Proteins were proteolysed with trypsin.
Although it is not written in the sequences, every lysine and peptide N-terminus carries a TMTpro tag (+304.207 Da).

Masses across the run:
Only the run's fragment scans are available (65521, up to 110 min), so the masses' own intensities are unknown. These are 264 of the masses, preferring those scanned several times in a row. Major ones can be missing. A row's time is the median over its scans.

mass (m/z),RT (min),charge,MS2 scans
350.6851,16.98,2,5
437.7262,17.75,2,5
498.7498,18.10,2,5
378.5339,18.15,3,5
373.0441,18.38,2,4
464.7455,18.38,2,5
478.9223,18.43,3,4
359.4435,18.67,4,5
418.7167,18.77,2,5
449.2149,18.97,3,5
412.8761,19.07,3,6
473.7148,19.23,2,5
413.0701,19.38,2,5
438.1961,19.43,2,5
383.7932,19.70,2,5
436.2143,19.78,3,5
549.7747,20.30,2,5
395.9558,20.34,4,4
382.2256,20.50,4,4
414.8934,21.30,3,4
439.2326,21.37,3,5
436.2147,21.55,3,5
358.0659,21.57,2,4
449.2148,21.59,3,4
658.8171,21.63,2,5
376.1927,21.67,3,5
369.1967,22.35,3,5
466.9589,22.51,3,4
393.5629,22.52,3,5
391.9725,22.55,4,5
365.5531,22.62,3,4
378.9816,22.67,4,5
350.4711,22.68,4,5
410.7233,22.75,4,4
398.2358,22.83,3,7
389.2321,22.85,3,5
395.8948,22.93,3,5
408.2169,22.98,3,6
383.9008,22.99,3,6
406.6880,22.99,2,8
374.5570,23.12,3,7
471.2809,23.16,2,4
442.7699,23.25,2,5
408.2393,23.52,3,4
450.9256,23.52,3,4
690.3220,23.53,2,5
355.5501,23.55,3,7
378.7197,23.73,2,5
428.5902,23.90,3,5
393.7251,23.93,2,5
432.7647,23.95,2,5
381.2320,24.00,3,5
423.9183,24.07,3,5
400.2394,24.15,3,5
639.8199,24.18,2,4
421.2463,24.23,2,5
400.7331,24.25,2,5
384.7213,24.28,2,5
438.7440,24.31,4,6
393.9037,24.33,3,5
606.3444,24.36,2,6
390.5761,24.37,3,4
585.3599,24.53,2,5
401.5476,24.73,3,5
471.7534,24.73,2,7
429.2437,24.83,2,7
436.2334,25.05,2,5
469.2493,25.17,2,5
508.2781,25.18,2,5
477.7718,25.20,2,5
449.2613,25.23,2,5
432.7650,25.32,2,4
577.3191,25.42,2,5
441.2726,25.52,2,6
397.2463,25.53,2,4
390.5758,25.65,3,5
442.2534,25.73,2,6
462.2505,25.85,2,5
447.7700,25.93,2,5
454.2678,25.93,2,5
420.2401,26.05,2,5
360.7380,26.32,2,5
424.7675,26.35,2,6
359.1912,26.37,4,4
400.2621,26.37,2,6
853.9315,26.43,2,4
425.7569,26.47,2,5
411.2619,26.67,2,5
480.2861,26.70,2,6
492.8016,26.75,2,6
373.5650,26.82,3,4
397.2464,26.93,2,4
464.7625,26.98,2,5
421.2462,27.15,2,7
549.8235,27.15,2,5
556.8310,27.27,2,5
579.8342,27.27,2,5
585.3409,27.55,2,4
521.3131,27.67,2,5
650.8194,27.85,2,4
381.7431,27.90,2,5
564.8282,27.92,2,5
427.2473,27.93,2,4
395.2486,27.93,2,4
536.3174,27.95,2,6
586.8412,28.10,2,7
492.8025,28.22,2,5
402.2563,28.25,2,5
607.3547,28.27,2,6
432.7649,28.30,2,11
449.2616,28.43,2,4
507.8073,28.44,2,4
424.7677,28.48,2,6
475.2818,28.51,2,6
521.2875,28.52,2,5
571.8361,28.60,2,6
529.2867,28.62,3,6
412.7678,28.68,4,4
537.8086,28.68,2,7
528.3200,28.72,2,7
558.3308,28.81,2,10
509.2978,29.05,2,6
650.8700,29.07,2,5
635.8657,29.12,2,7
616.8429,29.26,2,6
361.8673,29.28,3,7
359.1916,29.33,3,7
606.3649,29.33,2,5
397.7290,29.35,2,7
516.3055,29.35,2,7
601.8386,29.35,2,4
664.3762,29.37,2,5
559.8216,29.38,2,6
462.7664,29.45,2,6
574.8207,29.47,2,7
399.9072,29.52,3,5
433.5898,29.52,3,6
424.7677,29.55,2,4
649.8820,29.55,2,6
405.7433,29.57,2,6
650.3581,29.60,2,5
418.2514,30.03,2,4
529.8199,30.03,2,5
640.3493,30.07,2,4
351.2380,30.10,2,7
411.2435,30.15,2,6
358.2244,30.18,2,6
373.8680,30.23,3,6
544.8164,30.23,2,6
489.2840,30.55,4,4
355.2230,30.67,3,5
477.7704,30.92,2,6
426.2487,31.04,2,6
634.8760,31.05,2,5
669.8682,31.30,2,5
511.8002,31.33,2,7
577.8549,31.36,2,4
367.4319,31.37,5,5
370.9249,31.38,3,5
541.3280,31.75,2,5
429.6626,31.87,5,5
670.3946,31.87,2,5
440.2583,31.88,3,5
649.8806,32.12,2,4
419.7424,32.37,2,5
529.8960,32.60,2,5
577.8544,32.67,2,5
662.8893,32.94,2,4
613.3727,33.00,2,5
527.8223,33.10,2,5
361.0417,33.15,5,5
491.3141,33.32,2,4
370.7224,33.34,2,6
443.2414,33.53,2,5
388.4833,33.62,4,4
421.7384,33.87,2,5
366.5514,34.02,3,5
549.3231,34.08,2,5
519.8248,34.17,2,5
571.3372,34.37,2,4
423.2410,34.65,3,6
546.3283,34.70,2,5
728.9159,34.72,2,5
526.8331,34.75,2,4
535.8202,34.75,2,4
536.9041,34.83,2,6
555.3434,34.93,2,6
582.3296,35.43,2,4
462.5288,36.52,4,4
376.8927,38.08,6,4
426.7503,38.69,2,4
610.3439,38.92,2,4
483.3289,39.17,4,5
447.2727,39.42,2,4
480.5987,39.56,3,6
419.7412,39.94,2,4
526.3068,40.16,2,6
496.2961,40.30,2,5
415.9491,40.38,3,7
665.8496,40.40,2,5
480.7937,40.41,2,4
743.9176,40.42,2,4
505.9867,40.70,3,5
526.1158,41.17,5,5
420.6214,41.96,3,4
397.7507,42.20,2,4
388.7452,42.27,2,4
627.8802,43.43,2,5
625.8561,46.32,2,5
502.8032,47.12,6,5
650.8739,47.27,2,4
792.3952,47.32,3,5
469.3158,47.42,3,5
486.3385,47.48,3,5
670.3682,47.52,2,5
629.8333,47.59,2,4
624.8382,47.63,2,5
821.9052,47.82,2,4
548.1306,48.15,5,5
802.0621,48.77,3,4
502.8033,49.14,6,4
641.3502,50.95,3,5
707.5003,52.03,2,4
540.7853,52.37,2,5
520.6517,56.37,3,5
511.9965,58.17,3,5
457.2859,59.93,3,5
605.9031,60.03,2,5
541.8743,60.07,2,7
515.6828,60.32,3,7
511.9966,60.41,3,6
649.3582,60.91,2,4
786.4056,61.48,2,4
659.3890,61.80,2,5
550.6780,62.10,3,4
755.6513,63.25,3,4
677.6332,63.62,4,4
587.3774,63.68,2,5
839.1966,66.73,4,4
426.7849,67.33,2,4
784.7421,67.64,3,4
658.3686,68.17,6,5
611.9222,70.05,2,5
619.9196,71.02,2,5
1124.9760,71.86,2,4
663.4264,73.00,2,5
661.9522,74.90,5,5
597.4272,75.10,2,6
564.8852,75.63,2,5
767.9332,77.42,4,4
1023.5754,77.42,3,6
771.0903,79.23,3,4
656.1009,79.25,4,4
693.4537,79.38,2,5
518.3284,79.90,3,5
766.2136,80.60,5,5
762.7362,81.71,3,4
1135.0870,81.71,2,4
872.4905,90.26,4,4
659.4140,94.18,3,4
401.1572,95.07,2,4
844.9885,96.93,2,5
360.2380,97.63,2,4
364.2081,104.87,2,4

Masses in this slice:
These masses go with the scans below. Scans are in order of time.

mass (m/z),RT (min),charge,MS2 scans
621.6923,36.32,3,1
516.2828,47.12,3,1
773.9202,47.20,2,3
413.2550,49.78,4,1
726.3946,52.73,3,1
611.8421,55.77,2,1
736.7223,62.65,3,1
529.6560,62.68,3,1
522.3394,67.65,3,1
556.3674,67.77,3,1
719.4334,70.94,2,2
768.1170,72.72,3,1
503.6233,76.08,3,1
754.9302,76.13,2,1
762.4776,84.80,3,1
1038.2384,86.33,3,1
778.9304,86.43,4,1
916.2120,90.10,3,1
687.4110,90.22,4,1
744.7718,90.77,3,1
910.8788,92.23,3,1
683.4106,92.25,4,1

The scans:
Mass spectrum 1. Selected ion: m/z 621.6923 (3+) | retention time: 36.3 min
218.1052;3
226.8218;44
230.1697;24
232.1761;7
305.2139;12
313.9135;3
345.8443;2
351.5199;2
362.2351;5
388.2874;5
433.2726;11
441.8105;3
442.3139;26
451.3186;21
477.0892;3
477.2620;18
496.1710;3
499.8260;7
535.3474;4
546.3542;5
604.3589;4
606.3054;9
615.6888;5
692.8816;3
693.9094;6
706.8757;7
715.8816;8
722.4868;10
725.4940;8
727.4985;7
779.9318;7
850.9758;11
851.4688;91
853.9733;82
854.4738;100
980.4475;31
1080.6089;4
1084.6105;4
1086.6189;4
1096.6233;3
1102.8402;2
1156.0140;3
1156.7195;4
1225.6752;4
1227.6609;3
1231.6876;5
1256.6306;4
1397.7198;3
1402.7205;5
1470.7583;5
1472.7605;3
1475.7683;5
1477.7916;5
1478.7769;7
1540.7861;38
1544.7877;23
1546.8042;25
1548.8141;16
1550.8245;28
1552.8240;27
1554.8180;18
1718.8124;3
Rank 1: GDETSADKK, probability 99%
Fragment assignments:
m/z 980.4475: b7
m/z 442.3139: y2^2
m/z 451.3186: y1
m/z 477.2620: b2
m/z 305.2139: cleaved tag
m/z 606.3054: b3
m/z 499.8260: y3^2
m/z 706.8757: b8^2
m/z 693.9094: y7^2
m/z 362.2351: b1
m/z 615.6888: parent-H2O^3
m/z 1156.7195: y5
m/z 535.3474: y4^2

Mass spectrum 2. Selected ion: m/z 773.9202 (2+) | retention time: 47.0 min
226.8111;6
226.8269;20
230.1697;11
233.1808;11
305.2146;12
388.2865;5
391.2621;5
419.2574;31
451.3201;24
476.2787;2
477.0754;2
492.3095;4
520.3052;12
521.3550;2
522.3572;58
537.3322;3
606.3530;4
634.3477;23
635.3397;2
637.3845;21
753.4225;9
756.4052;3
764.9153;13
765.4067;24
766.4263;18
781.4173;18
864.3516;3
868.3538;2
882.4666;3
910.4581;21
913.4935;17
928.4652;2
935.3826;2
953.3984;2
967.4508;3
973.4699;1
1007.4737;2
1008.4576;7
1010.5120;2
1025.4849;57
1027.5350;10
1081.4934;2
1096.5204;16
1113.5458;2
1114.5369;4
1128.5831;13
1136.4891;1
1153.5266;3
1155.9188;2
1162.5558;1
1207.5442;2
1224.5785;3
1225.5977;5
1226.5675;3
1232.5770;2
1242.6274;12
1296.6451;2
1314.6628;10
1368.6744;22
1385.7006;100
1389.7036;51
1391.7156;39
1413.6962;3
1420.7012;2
Rank 1: NTNFEDAK, probability 99%
Fragment assignments:
m/z 522.3572: y2
m/z 1025.4849: b6
m/z 419.2574: b1
m/z 765.4067: parent-NH3^2
m/z 451.3201: y1
m/z 634.3477: b3
m/z 910.4581: b5
m/z 637.3845: y3
m/z 781.4173: b4
m/z 766.4263: y4
m/z 913.4935: y5
m/z 1096.5204: b7
m/z 764.9153: parent-H2O^2
m/z 1128.5831: y7
m/z 305.2146: cleaved tag
m/z 520.3052: b2
m/z 1027.5350: y6
m/z 753.4225: a4
m/z 1008.4576: b6-NH3
m/z 391.2621: a1
m/z 492.3095: a2
m/z 606.3530: a3
m/z 882.4666: a5
m/z 1010.5120: y6-NH3
m/z 1007.4737: b6-H2O

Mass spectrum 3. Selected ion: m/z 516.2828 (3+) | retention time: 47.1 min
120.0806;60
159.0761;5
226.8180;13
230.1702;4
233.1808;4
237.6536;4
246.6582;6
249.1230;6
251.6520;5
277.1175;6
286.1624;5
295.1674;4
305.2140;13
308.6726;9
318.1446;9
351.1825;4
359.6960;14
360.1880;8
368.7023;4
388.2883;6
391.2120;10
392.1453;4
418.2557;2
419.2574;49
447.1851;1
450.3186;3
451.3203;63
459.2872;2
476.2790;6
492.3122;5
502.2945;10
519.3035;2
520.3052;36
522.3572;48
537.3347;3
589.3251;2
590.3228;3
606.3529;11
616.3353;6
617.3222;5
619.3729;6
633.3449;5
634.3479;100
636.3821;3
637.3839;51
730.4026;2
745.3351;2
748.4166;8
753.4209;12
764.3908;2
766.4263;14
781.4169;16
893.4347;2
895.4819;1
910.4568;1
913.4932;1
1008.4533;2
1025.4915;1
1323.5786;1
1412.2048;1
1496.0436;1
Same neutral mass as scan 2, in a different charge state and at about the same time. The peaks in common include that scan's b4, b5, b6, y1, y2, y3, y4 and y5.
Rank 1: NTNFEDAK, probability 99%
Fragment assignments:
m/z 634.3479: b3
m/z 451.3203: y1
m/z 120.0806: immonium F
m/z 637.3839: y3
m/z 419.2574: b1
m/z 522.3572: y2
m/z 520.3052: b2
m/z 781.4169: b4
m/z 766.4263: y4
m/z 305.2140: cleaved tag
m/z 753.4209: a4
m/z 606.3529: a3
m/z 502.2945: b2-H2O
m/z 748.4166: y4-H2O
m/z 249.1230: int(FE-CO)
m/z 619.3729: y3-H2O
m/z 616.3353: b3-H2O
m/z 277.1175: int(FE)
m/z 617.3222: b3-NH3
m/z 492.3122: a2
m/z 392.1453: int(FED)
m/z 893.4347: b5-NH3
m/z 1008.4533: b6-NH3
m/z 764.3908: b4-NH3
m/z 895.4819: y5-H2O
m/z 1025.4915: b6
m/z 910.4568: b5
m/z 913.4932: y5

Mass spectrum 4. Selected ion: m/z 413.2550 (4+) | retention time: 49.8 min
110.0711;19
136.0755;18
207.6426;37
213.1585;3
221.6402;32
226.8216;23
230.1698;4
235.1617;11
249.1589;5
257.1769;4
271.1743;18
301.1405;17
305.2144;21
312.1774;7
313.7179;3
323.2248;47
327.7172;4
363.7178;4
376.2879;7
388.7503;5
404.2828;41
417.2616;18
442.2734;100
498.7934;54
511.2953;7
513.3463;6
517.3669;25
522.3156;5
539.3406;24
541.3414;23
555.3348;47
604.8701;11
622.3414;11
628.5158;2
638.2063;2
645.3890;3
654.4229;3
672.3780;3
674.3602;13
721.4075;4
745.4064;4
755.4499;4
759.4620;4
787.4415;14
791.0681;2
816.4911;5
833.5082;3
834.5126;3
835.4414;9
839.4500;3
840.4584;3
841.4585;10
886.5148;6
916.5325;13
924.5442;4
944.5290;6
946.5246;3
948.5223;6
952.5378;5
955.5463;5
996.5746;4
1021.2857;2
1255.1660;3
Rank 1: unidentified

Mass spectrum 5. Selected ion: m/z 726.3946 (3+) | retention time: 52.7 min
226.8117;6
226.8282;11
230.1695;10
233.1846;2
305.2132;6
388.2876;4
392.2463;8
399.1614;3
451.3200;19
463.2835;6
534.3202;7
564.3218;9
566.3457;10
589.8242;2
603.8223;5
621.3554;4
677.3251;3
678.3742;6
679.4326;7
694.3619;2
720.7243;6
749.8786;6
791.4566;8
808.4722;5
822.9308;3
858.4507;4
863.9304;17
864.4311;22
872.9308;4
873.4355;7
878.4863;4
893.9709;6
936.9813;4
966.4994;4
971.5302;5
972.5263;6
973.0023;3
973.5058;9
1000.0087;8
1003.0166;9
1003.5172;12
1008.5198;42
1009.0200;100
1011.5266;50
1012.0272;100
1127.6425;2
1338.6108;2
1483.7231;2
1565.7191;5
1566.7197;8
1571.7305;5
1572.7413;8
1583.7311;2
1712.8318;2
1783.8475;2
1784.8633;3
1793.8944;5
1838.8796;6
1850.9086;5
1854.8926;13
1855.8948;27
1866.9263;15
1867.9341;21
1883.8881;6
Rank 1: SAASGLSGDRYEIDK, probability 99%
Fragment assignments:
m/z 864.4311: b14^2 iso1
m/z 451.3200: y1
m/z 863.9304: b14^2
m/z 566.3457: y2
m/z 564.3218: y6^2
m/z 791.4566: b6
m/z 392.2463: b1
m/z 534.3202: b3
m/z 679.4326: y3
m/z 305.2132: cleaved tag
m/z 678.3742: b5
m/z 720.7243: parent-NH3^3
m/z 463.2835: b2
m/z 749.8786: b12^2
m/z 808.4722: y4
m/z 603.8223: b10^2
m/z 971.5302: y5
m/z 621.3554: b4
m/z 878.4863: b7
m/z 1127.6425: y6

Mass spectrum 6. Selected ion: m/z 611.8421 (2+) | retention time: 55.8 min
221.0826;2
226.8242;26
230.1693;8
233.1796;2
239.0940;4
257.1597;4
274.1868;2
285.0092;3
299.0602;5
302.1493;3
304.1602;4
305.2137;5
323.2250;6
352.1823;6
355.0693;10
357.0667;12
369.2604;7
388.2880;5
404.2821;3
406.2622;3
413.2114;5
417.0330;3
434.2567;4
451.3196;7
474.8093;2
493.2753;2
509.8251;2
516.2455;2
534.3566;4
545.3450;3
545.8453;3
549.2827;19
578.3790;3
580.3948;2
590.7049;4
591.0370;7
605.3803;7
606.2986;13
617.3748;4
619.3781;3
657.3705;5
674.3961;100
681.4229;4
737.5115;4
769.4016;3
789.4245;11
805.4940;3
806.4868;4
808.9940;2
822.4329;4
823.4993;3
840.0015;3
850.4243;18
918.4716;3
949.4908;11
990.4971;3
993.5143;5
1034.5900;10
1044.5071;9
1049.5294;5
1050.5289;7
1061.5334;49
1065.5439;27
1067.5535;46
Rank 1: EDGPFVVR, probability 98%
Fragment assignments:
m/z 674.3961: y6
m/z 549.2827: b2
m/z 850.4243: b5
m/z 606.2986: b3
m/z 949.4908: b6
m/z 789.4245: y7
m/z 657.3705: y6-NH3
m/z 305.2137: cleaved tag
m/z 257.1597: y2-NH3
m/z 434.2567: b1
m/z 822.4329: a5
m/z 617.3748: y5
m/z 302.1493: int(GPF)
m/z 406.2622: a1
m/z 274.1868: y2

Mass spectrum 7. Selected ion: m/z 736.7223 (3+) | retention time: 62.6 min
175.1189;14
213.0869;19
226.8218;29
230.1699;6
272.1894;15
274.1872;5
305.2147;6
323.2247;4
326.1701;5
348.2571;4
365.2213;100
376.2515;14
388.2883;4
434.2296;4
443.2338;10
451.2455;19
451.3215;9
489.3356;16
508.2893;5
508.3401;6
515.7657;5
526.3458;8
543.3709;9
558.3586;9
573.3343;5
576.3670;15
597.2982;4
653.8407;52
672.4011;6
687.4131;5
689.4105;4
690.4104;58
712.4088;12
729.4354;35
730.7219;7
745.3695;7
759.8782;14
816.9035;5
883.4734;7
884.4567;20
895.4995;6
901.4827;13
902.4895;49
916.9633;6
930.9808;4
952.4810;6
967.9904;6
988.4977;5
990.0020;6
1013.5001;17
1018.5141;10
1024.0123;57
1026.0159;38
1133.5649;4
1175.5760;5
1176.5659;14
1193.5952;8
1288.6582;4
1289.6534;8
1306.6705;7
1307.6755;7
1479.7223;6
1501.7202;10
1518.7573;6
Rank 1: ALSNPDLYEGDGELRVR, probability 99%
Fragment assignments:
m/z 365.2213: y6^2
m/z 690.4104: b4
m/z 653.8407: y11^2
m/z 902.4895: b6
m/z 729.4354: y6
m/z 884.4567: y8-NH3
m/z 451.2455: y8^2
m/z 213.0869: int(PD)
m/z 1013.5001: y9-NH3
m/z 489.3356: b2
m/z 576.3670: b3
m/z 272.1894: y4^2
m/z 1176.5659: y10-NH3
m/z 376.2515: b1
m/z 759.8782: y13^2
m/z 175.1189: y1
m/z 901.4827: y8
m/z 712.4088: y6-NH3
m/z 1501.7202: y13-NH3
m/z 543.3709: y4
m/z 558.3586: b3-H2O
m/z 526.3458: y4-NH3
m/z 1193.5952: y10
m/z 1307.6755: b9
m/z 730.7219: parent-H2O^3
m/z 1306.6705: y11
m/z 883.4734: y8-H2O
m/z 1518.7573: y13
m/z 1479.7223: b11
m/z 672.4011: b4-H2O
m/z 305.2147: cleaved tag
m/z 967.9904: b15^2
m/z 916.9633: y16^2
m/z 326.1701: int(PDL)
m/z 1175.5760: y10-H2O
m/z 515.7657: y9^2
m/z 816.9035: y14^2
m/z 274.1872: y2
m/z 1288.6582: y11-H2O
m/z 597.2982: y10^2
m/z 348.2571: a1

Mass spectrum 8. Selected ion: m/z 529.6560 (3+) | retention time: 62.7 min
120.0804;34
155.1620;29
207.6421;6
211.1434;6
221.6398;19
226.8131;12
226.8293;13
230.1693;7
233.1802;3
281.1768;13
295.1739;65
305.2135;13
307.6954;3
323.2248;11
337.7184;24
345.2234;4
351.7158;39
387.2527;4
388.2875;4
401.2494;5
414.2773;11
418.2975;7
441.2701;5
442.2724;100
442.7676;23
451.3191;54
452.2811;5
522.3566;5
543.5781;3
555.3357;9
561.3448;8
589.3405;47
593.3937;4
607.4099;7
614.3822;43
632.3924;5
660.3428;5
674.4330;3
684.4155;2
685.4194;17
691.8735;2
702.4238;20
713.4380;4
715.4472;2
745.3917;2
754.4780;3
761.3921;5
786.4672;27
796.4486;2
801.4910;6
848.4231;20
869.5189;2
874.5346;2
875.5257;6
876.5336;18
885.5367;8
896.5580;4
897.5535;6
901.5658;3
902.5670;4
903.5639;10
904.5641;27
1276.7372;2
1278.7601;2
Rank 1: HFLVTAYK, probability 99%
Fragment assignments:
m/z 442.2724: b1
m/z 295.1739: b2^2
m/z 451.3191: y1
m/z 589.3405: b2
m/z 614.3822: y2
m/z 351.7158: b3^2
m/z 120.0804: immonium F
m/z 786.4672: y4
m/z 442.7676: b5-H2O^2
m/z 702.4238: b3
m/z 221.6398: b1^2
m/z 685.4194: y3
m/z 305.2135: cleaved tag
m/z 414.2773: a1
m/z 561.3448: a2
m/z 885.5367: y5
m/z 801.4910: b4
m/z 401.2494: b4^2
m/z 674.4330: a3
m/z 307.6954: y2^2
m/z 684.4155: b3-H2O

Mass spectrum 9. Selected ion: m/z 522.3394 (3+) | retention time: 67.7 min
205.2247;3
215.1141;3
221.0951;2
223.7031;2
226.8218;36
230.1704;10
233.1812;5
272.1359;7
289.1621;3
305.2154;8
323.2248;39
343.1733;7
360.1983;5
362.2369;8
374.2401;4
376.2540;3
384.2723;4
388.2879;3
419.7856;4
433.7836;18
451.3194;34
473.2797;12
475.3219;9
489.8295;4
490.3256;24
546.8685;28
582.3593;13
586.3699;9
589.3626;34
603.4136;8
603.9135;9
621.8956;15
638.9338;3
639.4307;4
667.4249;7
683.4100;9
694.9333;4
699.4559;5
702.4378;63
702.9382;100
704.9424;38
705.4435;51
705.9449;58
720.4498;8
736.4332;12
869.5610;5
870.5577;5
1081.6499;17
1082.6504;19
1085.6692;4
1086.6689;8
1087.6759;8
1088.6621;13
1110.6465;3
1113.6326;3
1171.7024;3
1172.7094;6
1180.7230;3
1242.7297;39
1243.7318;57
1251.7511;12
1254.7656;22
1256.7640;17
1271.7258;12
Rank 1: LKQ(+0.98)ILANR, probability 45%
Fragment assignments:
m/z 546.8685: b4^2
m/z 490.3256: b3^2
m/z 473.2797: y4
m/z 586.3699: y5
m/z 603.9135: b5^2 iso1
m/z 603.4136: b5^2
m/z 305.2154: cleaved tag
m/z 343.1733: y3-NH3
m/z 272.1359: y2-NH3
m/z 360.1983: y3
m/z 639.4307: b6^2 iso1
m/z 289.1621: y2
m/z 638.9338: b6^2

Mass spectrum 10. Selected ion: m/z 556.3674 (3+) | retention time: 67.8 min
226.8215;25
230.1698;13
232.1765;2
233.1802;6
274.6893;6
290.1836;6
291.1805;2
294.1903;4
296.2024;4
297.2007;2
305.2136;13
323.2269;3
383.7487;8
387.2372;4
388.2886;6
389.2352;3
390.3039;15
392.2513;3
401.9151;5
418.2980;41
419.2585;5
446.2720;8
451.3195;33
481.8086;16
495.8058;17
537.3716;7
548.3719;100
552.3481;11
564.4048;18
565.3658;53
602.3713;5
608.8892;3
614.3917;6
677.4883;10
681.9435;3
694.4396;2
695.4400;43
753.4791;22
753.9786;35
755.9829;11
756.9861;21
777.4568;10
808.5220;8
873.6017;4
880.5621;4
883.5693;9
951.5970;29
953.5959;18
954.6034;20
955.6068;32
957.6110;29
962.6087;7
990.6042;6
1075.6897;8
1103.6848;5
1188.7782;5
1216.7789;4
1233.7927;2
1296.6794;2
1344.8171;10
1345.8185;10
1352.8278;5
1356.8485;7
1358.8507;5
Rank 1: RIGYPVIIK, probability 95%
Fragment assignments:
m/z 451.3195: y1
m/z 564.4048: y2
m/z 495.8058: b6^2
m/z 305.2136: cleaved tag
m/z 552.3481: b7^2
m/z 677.4883: y3
m/z 777.4568: b4-NH3
m/z 1075.6897: a7
m/z 446.2720: b5^2
m/z 962.6087: a6
m/z 614.3917: b3-NH3
m/z 990.6042: b6
m/z 1188.7782: a8
m/z 1103.6848: b7
m/z 873.6017: y5
m/z 1216.7789: b8
m/z 608.8892: b8^2
m/z 389.2352: b4-NH3^2

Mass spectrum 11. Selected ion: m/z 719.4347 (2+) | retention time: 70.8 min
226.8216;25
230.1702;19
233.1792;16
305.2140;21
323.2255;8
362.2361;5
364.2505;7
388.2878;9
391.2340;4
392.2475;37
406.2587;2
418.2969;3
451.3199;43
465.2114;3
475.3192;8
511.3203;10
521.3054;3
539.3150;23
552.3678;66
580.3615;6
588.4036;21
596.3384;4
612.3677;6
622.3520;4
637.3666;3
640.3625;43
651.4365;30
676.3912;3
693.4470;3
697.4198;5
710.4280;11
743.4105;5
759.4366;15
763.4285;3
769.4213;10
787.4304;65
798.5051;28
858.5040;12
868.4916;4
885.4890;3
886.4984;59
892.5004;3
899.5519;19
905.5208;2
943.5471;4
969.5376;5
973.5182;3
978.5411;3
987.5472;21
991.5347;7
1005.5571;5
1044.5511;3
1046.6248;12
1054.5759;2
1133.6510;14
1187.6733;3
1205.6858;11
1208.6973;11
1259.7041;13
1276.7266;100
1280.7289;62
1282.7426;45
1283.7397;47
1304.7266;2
Rank 1: SFTFVTK, probability 99%
Fragment assignments:
m/z 552.3678: y2
m/z 787.4304: b4
m/z 886.4984: b5
m/z 451.3199: y1
m/z 640.3625: b3
m/z 392.2475: b1
m/z 651.4365: y3
m/z 798.5051: y4
m/z 539.3150: b2
m/z 987.5472: b6
m/z 305.2140: cleaved tag
m/z 899.5519: y5
m/z 759.4366: a4
m/z 1046.6248: y6
m/z 858.5040: a5
m/z 710.4280: parent-H2O^2
m/z 769.4213: b4-H2O
m/z 511.3203: a2
m/z 364.2505: a1
m/z 612.3677: a3
m/z 969.5376: b6-H2O
m/z 868.4916: b5-H2O
m/z 622.3520: b3-H2O
m/z 521.3054: b2-H2O

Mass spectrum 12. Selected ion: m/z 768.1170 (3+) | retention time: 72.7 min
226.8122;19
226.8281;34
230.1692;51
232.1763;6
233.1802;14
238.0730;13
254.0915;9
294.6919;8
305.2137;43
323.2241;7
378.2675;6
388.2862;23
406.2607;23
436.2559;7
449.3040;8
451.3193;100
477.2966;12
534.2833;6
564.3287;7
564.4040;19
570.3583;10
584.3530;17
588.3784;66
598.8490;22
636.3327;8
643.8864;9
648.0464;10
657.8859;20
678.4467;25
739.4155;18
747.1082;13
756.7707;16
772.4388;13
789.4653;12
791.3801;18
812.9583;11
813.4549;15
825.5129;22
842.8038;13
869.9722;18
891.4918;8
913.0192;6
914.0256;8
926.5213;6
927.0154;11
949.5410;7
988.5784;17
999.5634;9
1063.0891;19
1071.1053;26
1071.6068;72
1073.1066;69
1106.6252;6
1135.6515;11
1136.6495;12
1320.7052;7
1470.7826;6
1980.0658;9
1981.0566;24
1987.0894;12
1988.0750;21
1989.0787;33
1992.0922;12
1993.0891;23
Rank 1: TASNGKFYFNLK, probability 99%
Fragment assignments:
m/z 451.3193: y1
m/z 305.2137: cleaved tag
m/z 678.4467: y3
m/z 406.2607: b1
m/z 825.5129: y4
m/z 657.8859: b7^2
m/z 564.4040: y2
m/z 869.9722: b10^2
m/z 739.4155: b8^2
m/z 584.3530: b6^2
m/z 988.5784: y5
m/z 813.4549: b9^2 iso1
m/z 477.2966: b2
m/z 1136.6495: y6 iso1
m/z 1135.6515: y6
m/z 927.0154: b11^2 iso1
m/z 812.9583: b9^2
m/z 449.3040: a2
m/z 564.3287: b3
m/z 926.5213: b11^2
m/z 378.2675: a1

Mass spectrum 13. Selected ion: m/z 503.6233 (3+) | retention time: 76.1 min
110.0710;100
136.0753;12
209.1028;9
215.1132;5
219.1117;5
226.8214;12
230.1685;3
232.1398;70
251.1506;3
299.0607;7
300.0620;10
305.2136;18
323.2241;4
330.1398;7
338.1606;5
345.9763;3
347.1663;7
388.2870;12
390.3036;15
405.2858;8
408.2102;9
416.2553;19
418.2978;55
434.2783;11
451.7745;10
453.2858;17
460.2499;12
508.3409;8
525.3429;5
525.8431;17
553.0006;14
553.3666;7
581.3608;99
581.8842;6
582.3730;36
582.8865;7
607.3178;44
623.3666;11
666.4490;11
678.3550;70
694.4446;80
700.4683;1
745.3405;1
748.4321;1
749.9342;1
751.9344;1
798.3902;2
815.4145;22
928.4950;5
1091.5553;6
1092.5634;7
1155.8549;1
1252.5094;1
Rank 1: IYLHAFLDGR, probability 99%
Fragment assignments:
m/z 110.0710: immonium H
m/z 581.3608: b2
m/z 694.4446: b3
m/z 678.3550: y6
m/z 232.1398: y2
m/z 418.2978: b1
m/z 607.3178: y5
m/z 815.4145: y7
m/z 416.2553: b4^2
m/z 305.2136: cleaved tag
m/z 390.3036: a1
m/z 136.0753: immonium Y
m/z 460.2499: y4
m/z 666.4490: a3
m/z 451.7745: b5^2
m/z 209.1028: int(HA)
m/z 408.2102: y7^2
m/z 1092.5634: y9 iso1
m/z 553.3666: a2
m/z 330.1398: y3-NH3
m/z 347.1663: y3
m/z 1091.5553: y9
m/z 219.1117: int(AF)
m/z 928.4950: y8
m/z 215.1132: y2-NH3
m/z 251.1506: int(LH)
m/z 798.3902: y7-NH3

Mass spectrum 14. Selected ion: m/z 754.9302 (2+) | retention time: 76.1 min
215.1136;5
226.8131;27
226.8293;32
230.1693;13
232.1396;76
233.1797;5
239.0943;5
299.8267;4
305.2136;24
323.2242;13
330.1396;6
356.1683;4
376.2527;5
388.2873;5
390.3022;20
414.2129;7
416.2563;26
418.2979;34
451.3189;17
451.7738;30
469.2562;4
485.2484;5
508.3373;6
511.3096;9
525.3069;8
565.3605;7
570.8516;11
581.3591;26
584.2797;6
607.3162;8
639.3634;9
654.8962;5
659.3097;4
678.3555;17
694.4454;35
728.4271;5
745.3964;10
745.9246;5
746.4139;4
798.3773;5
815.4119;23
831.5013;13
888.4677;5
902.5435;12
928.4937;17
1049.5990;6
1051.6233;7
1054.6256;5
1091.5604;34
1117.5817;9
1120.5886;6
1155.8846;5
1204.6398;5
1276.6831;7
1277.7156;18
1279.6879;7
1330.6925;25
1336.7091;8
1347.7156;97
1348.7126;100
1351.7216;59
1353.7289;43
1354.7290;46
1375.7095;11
The same neutral mass as scan 13, at another charge and at about the same time. Shared peaks include that scan's b3, b5^2, y2, y5, y6, y7, y8 and y9.
Rank 1: IYLHAFLDGR, probability 99%
Fragment assignments:
m/z 232.1396: y2
m/z 694.4454: b3
m/z 1091.5604: y9
m/z 418.2979: b1
m/z 451.7738: b5^2
m/z 581.3591: b2
m/z 305.2136: cleaved tag
m/z 815.4119: y7
m/z 390.3022: a1
m/z 1277.7156: b8
m/z 678.3555: y6
m/z 928.4937: y8
m/z 831.5013: b4
m/z 902.5435: b5
m/z 639.3634: b8^2
m/z 525.3069: b6^2
m/z 607.3162: y5
m/z 414.2129: int(YLH)
m/z 1049.5990: b6
m/z 330.1396: y3-NH3
m/z 215.1136: y2-NH3
m/z 798.3773: y7-NH3
m/z 745.9246: parent-H2O^2
m/z 485.2484: int(YLHA)
m/z 746.4139: parent-NH3^2
m/z 469.2562: int(LHAF)
m/z 356.1683: int(HAF)

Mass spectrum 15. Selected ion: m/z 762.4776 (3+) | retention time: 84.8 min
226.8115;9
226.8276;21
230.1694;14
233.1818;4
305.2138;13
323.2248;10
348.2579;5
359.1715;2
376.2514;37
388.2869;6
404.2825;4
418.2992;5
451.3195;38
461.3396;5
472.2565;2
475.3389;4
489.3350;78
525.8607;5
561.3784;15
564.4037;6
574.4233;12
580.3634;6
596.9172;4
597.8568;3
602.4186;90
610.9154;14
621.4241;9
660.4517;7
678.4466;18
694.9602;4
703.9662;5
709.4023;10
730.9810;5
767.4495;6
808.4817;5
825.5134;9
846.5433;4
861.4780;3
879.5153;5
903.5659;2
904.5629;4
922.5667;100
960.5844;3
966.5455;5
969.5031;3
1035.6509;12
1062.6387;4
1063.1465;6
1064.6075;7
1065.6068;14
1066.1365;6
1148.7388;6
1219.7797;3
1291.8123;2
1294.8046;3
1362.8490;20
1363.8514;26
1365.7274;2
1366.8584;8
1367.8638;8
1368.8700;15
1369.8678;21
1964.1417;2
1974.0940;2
Rank 1: KVLTAVVSAVEEK, probability 99%
Fragment assignments:
m/z 451.3195: y1
m/z 561.3784: b5^2
m/z 1065.6068: y7
m/z 610.9154: b6^2
m/z 305.2138: cleaved tag
m/z 709.4023: y3
m/z 660.4517: b7^2
m/z 580.3634: y2
m/z 808.4817: y4
m/z 525.8607: b4^2
m/z 703.9662: b8^2
m/z 966.5455: y6
m/z 730.9810: b9-NH3^2
m/z 879.5153: y5
m/z 475.3389: b3^2
m/z 694.9602: b8-H2O^2
Another precursor seems to contribute: ALIPFGGIK/2 at m/z 762.49, with b2 489.3350, y2 564.4037, b3 602.4186, y3 621.4241, y4 678.4466, y5 825.5134, b5 846.5433, b6 903.5659, y6 922.5667, b7 960.5844, y7 1035.6509, y8 1148.7388

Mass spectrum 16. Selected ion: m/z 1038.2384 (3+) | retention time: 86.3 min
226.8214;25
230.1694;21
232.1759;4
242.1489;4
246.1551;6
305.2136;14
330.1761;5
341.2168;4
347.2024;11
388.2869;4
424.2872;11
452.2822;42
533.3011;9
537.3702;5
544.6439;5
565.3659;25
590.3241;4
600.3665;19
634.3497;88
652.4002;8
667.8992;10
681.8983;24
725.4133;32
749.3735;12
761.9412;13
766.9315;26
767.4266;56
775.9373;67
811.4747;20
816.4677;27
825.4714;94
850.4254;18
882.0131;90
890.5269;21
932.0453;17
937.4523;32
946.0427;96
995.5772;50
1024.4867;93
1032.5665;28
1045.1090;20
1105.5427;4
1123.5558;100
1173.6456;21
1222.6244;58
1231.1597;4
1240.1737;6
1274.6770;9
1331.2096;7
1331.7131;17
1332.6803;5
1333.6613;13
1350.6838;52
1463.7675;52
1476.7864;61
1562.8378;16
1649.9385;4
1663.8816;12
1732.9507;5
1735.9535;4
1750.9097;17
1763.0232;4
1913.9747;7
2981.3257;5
Rank 1: FISDKYSTVLQVVSSTDTSVTAR, probability 99%
Fragment assignments:
m/z 1123.5558: y11
m/z 946.0427: b11^2
m/z 825.4714: b9^2
m/z 1024.4867: y10
m/z 882.0131: b10^2
m/z 634.3497: y6
m/z 775.9373: b8^2
m/z 1222.6244: y12
m/z 767.4266: b4
m/z 1463.7675: y14
m/z 1350.6838: y13
m/z 995.5772: b12^2
m/z 452.2822: b1
m/z 725.4133: b7^2
m/z 937.4523: y9
m/z 1032.5665: parent-NH3^3
m/z 816.4677: b9-H2O^2
m/z 766.9315: b8-H2O^2
m/z 565.3659: b2
m/z 681.8983: b6^2
m/z 1173.6456: y19^2
m/z 1045.1090: b13^2
m/z 600.3665: b5^2
m/z 850.4254: y8
m/z 1331.7131: y22^2 iso1
m/z 1750.9097: y17
m/z 1562.8378: y15
m/z 305.2136: cleaved tag
m/z 1333.6613: y13-NH3
m/z 1663.8816: y16
m/z 749.3735: y7
m/z 347.2024: y3
m/z 424.2872: a1
m/z 1274.6770: y21^2
m/z 533.3011: y5
m/z 652.4002: b3
m/z 1331.2096: y22^2
m/z 1913.9747: y18
m/z 1240.1737: b17^2
m/z 246.1551: y2
m/z 1332.6803: y13-H2O
m/z 330.1761: y3-NH3
m/z 537.3702: a2
m/z 242.1489: int(LQ)
m/z 1763.0232: b10
m/z 1105.5427: y11-H2O
m/z 1649.9385: b9
m/z 1231.1597: y20^2
m/z 341.2168: int(VLQ)

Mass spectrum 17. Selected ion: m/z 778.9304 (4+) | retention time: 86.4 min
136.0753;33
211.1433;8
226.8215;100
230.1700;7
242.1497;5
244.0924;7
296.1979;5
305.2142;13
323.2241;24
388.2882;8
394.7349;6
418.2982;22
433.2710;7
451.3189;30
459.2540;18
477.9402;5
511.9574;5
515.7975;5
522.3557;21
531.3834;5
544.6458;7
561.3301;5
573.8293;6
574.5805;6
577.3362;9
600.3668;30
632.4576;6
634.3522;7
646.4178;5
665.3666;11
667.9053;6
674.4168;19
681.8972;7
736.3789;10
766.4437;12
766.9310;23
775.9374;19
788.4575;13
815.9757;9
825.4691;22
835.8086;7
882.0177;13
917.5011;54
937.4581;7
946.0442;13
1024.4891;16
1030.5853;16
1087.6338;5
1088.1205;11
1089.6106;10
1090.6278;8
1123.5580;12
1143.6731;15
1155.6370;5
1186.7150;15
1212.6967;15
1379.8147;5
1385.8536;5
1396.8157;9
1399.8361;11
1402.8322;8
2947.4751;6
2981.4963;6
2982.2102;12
Same neutral mass as scan 16, at another charge and at about the same time. The peaks in common include scan 16's b8^2, b9^2, b10^2, b11^2, y6, y9, y10 and y11.
Rank 1: FISDKYSTVLQVVSSTDTSVTAR, probability 90%
Fragment assignments:
m/z 136.0753: immonium Y
m/z 600.3668: b5^2
m/z 766.9310: b8-H2O^2
m/z 825.4691: b9^2
m/z 775.9374: b8^2
m/z 1024.4891: y10
m/z 305.2142: cleaved tag
m/z 946.0442: b11^2
m/z 882.0177: b10^2
m/z 1123.5580: y11
m/z 937.4581: y9
m/z 681.8972: b6^2
m/z 634.3522: y6

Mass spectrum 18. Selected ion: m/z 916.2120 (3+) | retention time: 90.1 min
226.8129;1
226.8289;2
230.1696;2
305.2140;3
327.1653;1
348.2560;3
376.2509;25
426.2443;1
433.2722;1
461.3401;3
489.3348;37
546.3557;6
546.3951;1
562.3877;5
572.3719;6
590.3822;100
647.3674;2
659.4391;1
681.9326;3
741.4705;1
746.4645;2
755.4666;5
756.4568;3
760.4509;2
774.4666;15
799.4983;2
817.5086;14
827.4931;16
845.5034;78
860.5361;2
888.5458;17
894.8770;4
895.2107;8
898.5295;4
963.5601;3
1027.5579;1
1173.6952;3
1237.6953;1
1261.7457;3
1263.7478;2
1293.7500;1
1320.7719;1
Rank 1: QVDILGKFPLPVEVIPM(+15.99)AR, probability 90%
Fragment assignments:
m/z 895.2107: parent-CH4SO^3 iso1
m/z 755.4666: b8^2
m/z 894.8770: parent-CH4SO^3
m/z 1173.6952: y11-CH4SO
m/z 305.2140: cleaved tag
m/z 681.9326: b7^2
m/z 963.5601: y9-CH4SO
m/z 647.3674: b3
m/z 860.5361: b10^2
m/z 746.4645: b8-H2O^2
m/z 760.4509: b4
m/z 433.2722: b1
m/z 1027.5579: y9
m/z 426.2443: y4-CH4SO
m/z 1237.6953: y11
m/z 1320.7719: y12-CH4SO

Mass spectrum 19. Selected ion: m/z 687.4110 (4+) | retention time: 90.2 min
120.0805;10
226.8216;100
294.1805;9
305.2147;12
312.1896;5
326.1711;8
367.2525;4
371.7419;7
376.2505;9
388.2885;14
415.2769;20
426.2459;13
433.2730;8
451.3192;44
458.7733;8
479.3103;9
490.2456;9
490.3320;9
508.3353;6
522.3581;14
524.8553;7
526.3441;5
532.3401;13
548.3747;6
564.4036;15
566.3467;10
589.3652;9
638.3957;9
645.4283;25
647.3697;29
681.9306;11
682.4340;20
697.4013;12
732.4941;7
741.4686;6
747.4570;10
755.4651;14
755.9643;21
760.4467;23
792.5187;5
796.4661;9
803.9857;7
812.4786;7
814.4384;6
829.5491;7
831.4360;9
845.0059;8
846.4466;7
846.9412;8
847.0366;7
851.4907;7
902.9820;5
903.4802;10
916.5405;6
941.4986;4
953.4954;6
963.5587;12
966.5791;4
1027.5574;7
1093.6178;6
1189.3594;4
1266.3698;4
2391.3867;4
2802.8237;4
Same neutral mass as scan 18, at another charge and at about the same time. Shared peaks include that scan's b1, b3, b4, b7^2, b8^2 and y9.
Rank 1: QVDILGKFPLPVEVIPM(+15.99)AR, probability 99%
Fragment assignments:
m/z 647.3697: b3
m/z 760.4467: b4
m/z 755.9643: b8^2 iso1
m/z 755.4651: b8^2
m/z 426.2459: y4-CH4SO
m/z 532.3401: b2
m/z 963.5587: y9-CH4SO
m/z 305.2147: cleaved tag
m/z 681.9306: b7^2
m/z 120.0805: immonium F
m/z 831.4360: y7
m/z 490.2456: y4
m/z 638.3957: y6-CH4SO
m/z 433.2730: b1
m/z 803.9857: b9^2
m/z 1027.5574: y9

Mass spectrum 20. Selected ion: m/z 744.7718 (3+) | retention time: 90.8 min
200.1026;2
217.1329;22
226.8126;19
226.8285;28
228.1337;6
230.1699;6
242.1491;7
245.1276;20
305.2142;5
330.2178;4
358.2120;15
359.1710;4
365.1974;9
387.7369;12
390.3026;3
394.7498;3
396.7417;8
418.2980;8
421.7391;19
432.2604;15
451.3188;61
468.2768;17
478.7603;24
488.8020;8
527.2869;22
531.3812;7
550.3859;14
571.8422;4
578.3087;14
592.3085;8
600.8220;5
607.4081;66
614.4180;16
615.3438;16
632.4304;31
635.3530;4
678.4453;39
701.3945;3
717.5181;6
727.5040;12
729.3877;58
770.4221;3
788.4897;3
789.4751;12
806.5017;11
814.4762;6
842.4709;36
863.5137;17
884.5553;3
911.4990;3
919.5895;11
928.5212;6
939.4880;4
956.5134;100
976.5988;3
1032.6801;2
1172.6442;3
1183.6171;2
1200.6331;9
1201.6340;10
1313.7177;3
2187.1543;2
Rank 1: YFNINPFILQAGVK, probability 99%
Fragment assignments:
m/z 956.5134: b5
m/z 607.4081: y3
m/z 451.3188: y1
m/z 729.3877: b3
m/z 678.4453: y4
m/z 842.4709: b4
m/z 217.1329: int(PF-CO)
m/z 245.1276: int(PF)
m/z 468.2768: b1
m/z 615.3438: b2
m/z 358.2120: int(PFI)
m/z 550.3859: y2
m/z 789.4751: y5-NH3
m/z 806.5017: y5
m/z 919.5895: y6
m/z 1201.6340: b7 iso1
m/z 1200.6331: b7
m/z 242.1491: int(LQ)
m/z 228.1337: int(NI)
m/z 928.5212: a5
m/z 814.4762: a4
m/z 305.2142: cleaved tag
m/z 359.1710: int(NPF)
m/z 939.4880: b5-NH3
m/z 701.3945: a3
m/z 1313.7177: b8
m/z 1172.6442: a7
m/z 1032.6801: y7
m/z 1183.6171: b7-NH3
m/z 200.1026: int(QA)

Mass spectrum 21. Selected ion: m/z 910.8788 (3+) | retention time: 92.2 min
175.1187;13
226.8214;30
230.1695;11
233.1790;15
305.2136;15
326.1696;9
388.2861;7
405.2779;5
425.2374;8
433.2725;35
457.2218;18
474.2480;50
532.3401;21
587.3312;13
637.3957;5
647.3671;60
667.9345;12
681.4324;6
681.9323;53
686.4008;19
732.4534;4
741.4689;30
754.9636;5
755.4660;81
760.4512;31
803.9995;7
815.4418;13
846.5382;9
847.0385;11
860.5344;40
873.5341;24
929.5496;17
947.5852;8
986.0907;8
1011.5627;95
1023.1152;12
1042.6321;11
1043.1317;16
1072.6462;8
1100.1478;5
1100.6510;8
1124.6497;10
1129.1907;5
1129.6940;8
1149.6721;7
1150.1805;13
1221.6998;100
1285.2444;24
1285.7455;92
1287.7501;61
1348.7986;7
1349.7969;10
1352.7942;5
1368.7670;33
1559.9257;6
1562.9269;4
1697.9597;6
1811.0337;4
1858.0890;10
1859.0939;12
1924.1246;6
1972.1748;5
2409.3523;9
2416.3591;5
Compared with scan 18, this peptide measures about 16.00 Da lighter. Recurring here: that scan's b1, b3, b4, b7^2, b8^2 and b10^2. Shifted by that mass: scan 18's y9 to 1011.5627, y11 to 1221.6998.
Rank 1: QVDILGKFPLPVEVIPMAR, probability 99%
Fragment assignments:
m/z 1221.6998: y11
m/z 1011.5627: y9
m/z 755.4660: b8^2
m/z 647.3671: b3
m/z 681.9323: b7^2
m/z 474.2480: y4
m/z 860.5344: b10^2
m/z 433.2725: b1
m/z 1368.7670: y12
m/z 760.4512: b4
m/z 873.5341: b5
m/z 532.3401: b2
m/z 686.4008: y6
m/z 457.2218: y4-NH3
m/z 929.5496: y14^2
m/z 1043.1317: y16^2 iso1
m/z 305.2136: cleaved tag
m/z 587.3312: y5
m/z 815.4418: y7
m/z 175.1187: y1
m/z 1150.1805: y18^2 iso1
m/z 1859.0939: y14 iso1
m/z 1023.1152: b13^2
m/z 1042.6321: y16^2
m/z 1858.0890: y14
m/z 1124.6497: y10
m/z 326.1696: int(PVE)
m/z 986.0907: y15^2
m/z 1129.6940: b15^2 iso1
m/z 1100.6510: y17^2 iso1
m/z 425.2374: int(PVEV)
m/z 1072.6462: b14^2
m/z 803.9995: b9^2
m/z 1149.6721: y18^2
m/z 405.2779: a1
m/z 1100.1478: y17^2
m/z 1129.1907: b15^2
m/z 637.3957: int(GKF)
m/z 732.4534: a4

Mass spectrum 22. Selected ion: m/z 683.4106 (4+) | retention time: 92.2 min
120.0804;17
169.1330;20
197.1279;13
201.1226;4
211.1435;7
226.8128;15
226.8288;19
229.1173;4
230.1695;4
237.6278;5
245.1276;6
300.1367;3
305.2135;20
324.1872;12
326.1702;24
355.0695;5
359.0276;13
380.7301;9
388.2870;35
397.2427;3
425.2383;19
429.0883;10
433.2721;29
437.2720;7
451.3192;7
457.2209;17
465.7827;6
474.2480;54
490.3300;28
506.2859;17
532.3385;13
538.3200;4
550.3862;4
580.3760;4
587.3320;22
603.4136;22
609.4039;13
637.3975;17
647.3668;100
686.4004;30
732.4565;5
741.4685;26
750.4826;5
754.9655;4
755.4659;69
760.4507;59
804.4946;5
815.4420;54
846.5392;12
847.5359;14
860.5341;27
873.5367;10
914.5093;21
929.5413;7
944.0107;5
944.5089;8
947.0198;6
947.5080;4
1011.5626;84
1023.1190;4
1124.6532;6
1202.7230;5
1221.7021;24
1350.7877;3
The same neutral mass as scan 21, in a different charge state and at about the same time. Recurring here: that scan's y4, y5, y6, y7, y9, y10, y11 and y14^2.
Rank 1: QVDILGKFPLPVEVIPMAR, probability 99%
Fragment assignments:
m/z 647.3668: b3
m/z 1011.5626: y9
m/z 755.4659: b8^2
m/z 760.4507: b4
m/z 815.4420: y7
m/z 474.2480: y4
m/z 686.4004: y6
m/z 433.2721: b1
m/z 490.3300: int(GK)
m/z 860.5341: b10^2
m/z 326.1702: int(PVE)
m/z 1221.7021: y11
m/z 603.4136: int(LGK)
m/z 587.3320: y5
m/z 914.5093: y8
m/z 169.1330: int(PV-CO)
m/z 305.2135: cleaved tag
m/z 425.2383: int(PVEV)
m/z 637.3975: int(GKF)
m/z 120.0804: immonium F
m/z 457.2209: y4-NH3
m/z 506.2859: y9^2
m/z 532.3385: b2
m/z 197.1279: int(PV)
m/z 873.5367: b5
m/z 929.5413: y14^2
m/z 211.1435: int(PL)
m/z 1124.6532: y10
m/z 245.1276: int(FP)
m/z 732.4565: a4
m/z 750.4826: int(LGKF)
m/z 237.6278: y4^2
m/z 229.1173: y4-NH3^2
m/z 538.3200: int(PVEVI)
m/z 580.3760: int(KF)
m/z 1023.1190: b13^2
m/z 300.1367: int(PMA)

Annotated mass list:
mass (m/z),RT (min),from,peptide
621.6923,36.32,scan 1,GDETSADKK
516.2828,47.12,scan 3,NTNFEDAK
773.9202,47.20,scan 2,NTNFEDAK
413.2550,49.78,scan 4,unknown
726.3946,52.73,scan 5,SAASGLSGDRYEIDK
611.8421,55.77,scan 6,EDGPFVVR
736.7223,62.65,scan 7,ALSNPDLYEGDGELRVR
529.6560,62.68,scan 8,HFLVTAYK
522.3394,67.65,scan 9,LKQ(+0.98)ILANR (only a guess)
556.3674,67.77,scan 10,RIGYPVIIK
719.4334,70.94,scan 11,SFTFVTK
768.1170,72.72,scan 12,TASNGKFYFNLK
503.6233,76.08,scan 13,IYLHAFLDGR
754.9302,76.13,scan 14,IYLHAFLDGR
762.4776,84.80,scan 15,KVLTAVVSAVEEK
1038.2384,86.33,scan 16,FISDKYSTVLQVVSSTDTSVTAR
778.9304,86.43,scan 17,FISDKYSTVLQVVSSTDTSVTAR
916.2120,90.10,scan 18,QVDILGKFPLPVEVIPM(+15.99)AR
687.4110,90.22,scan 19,QVDILGKFPLPVEVIPM(+15.99)AR
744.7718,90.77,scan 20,YFNINPFILQAGVK
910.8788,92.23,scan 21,QVDILGKFPLPVEVIPMAR
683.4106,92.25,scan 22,QVDILGKFPLPVEVIPMAR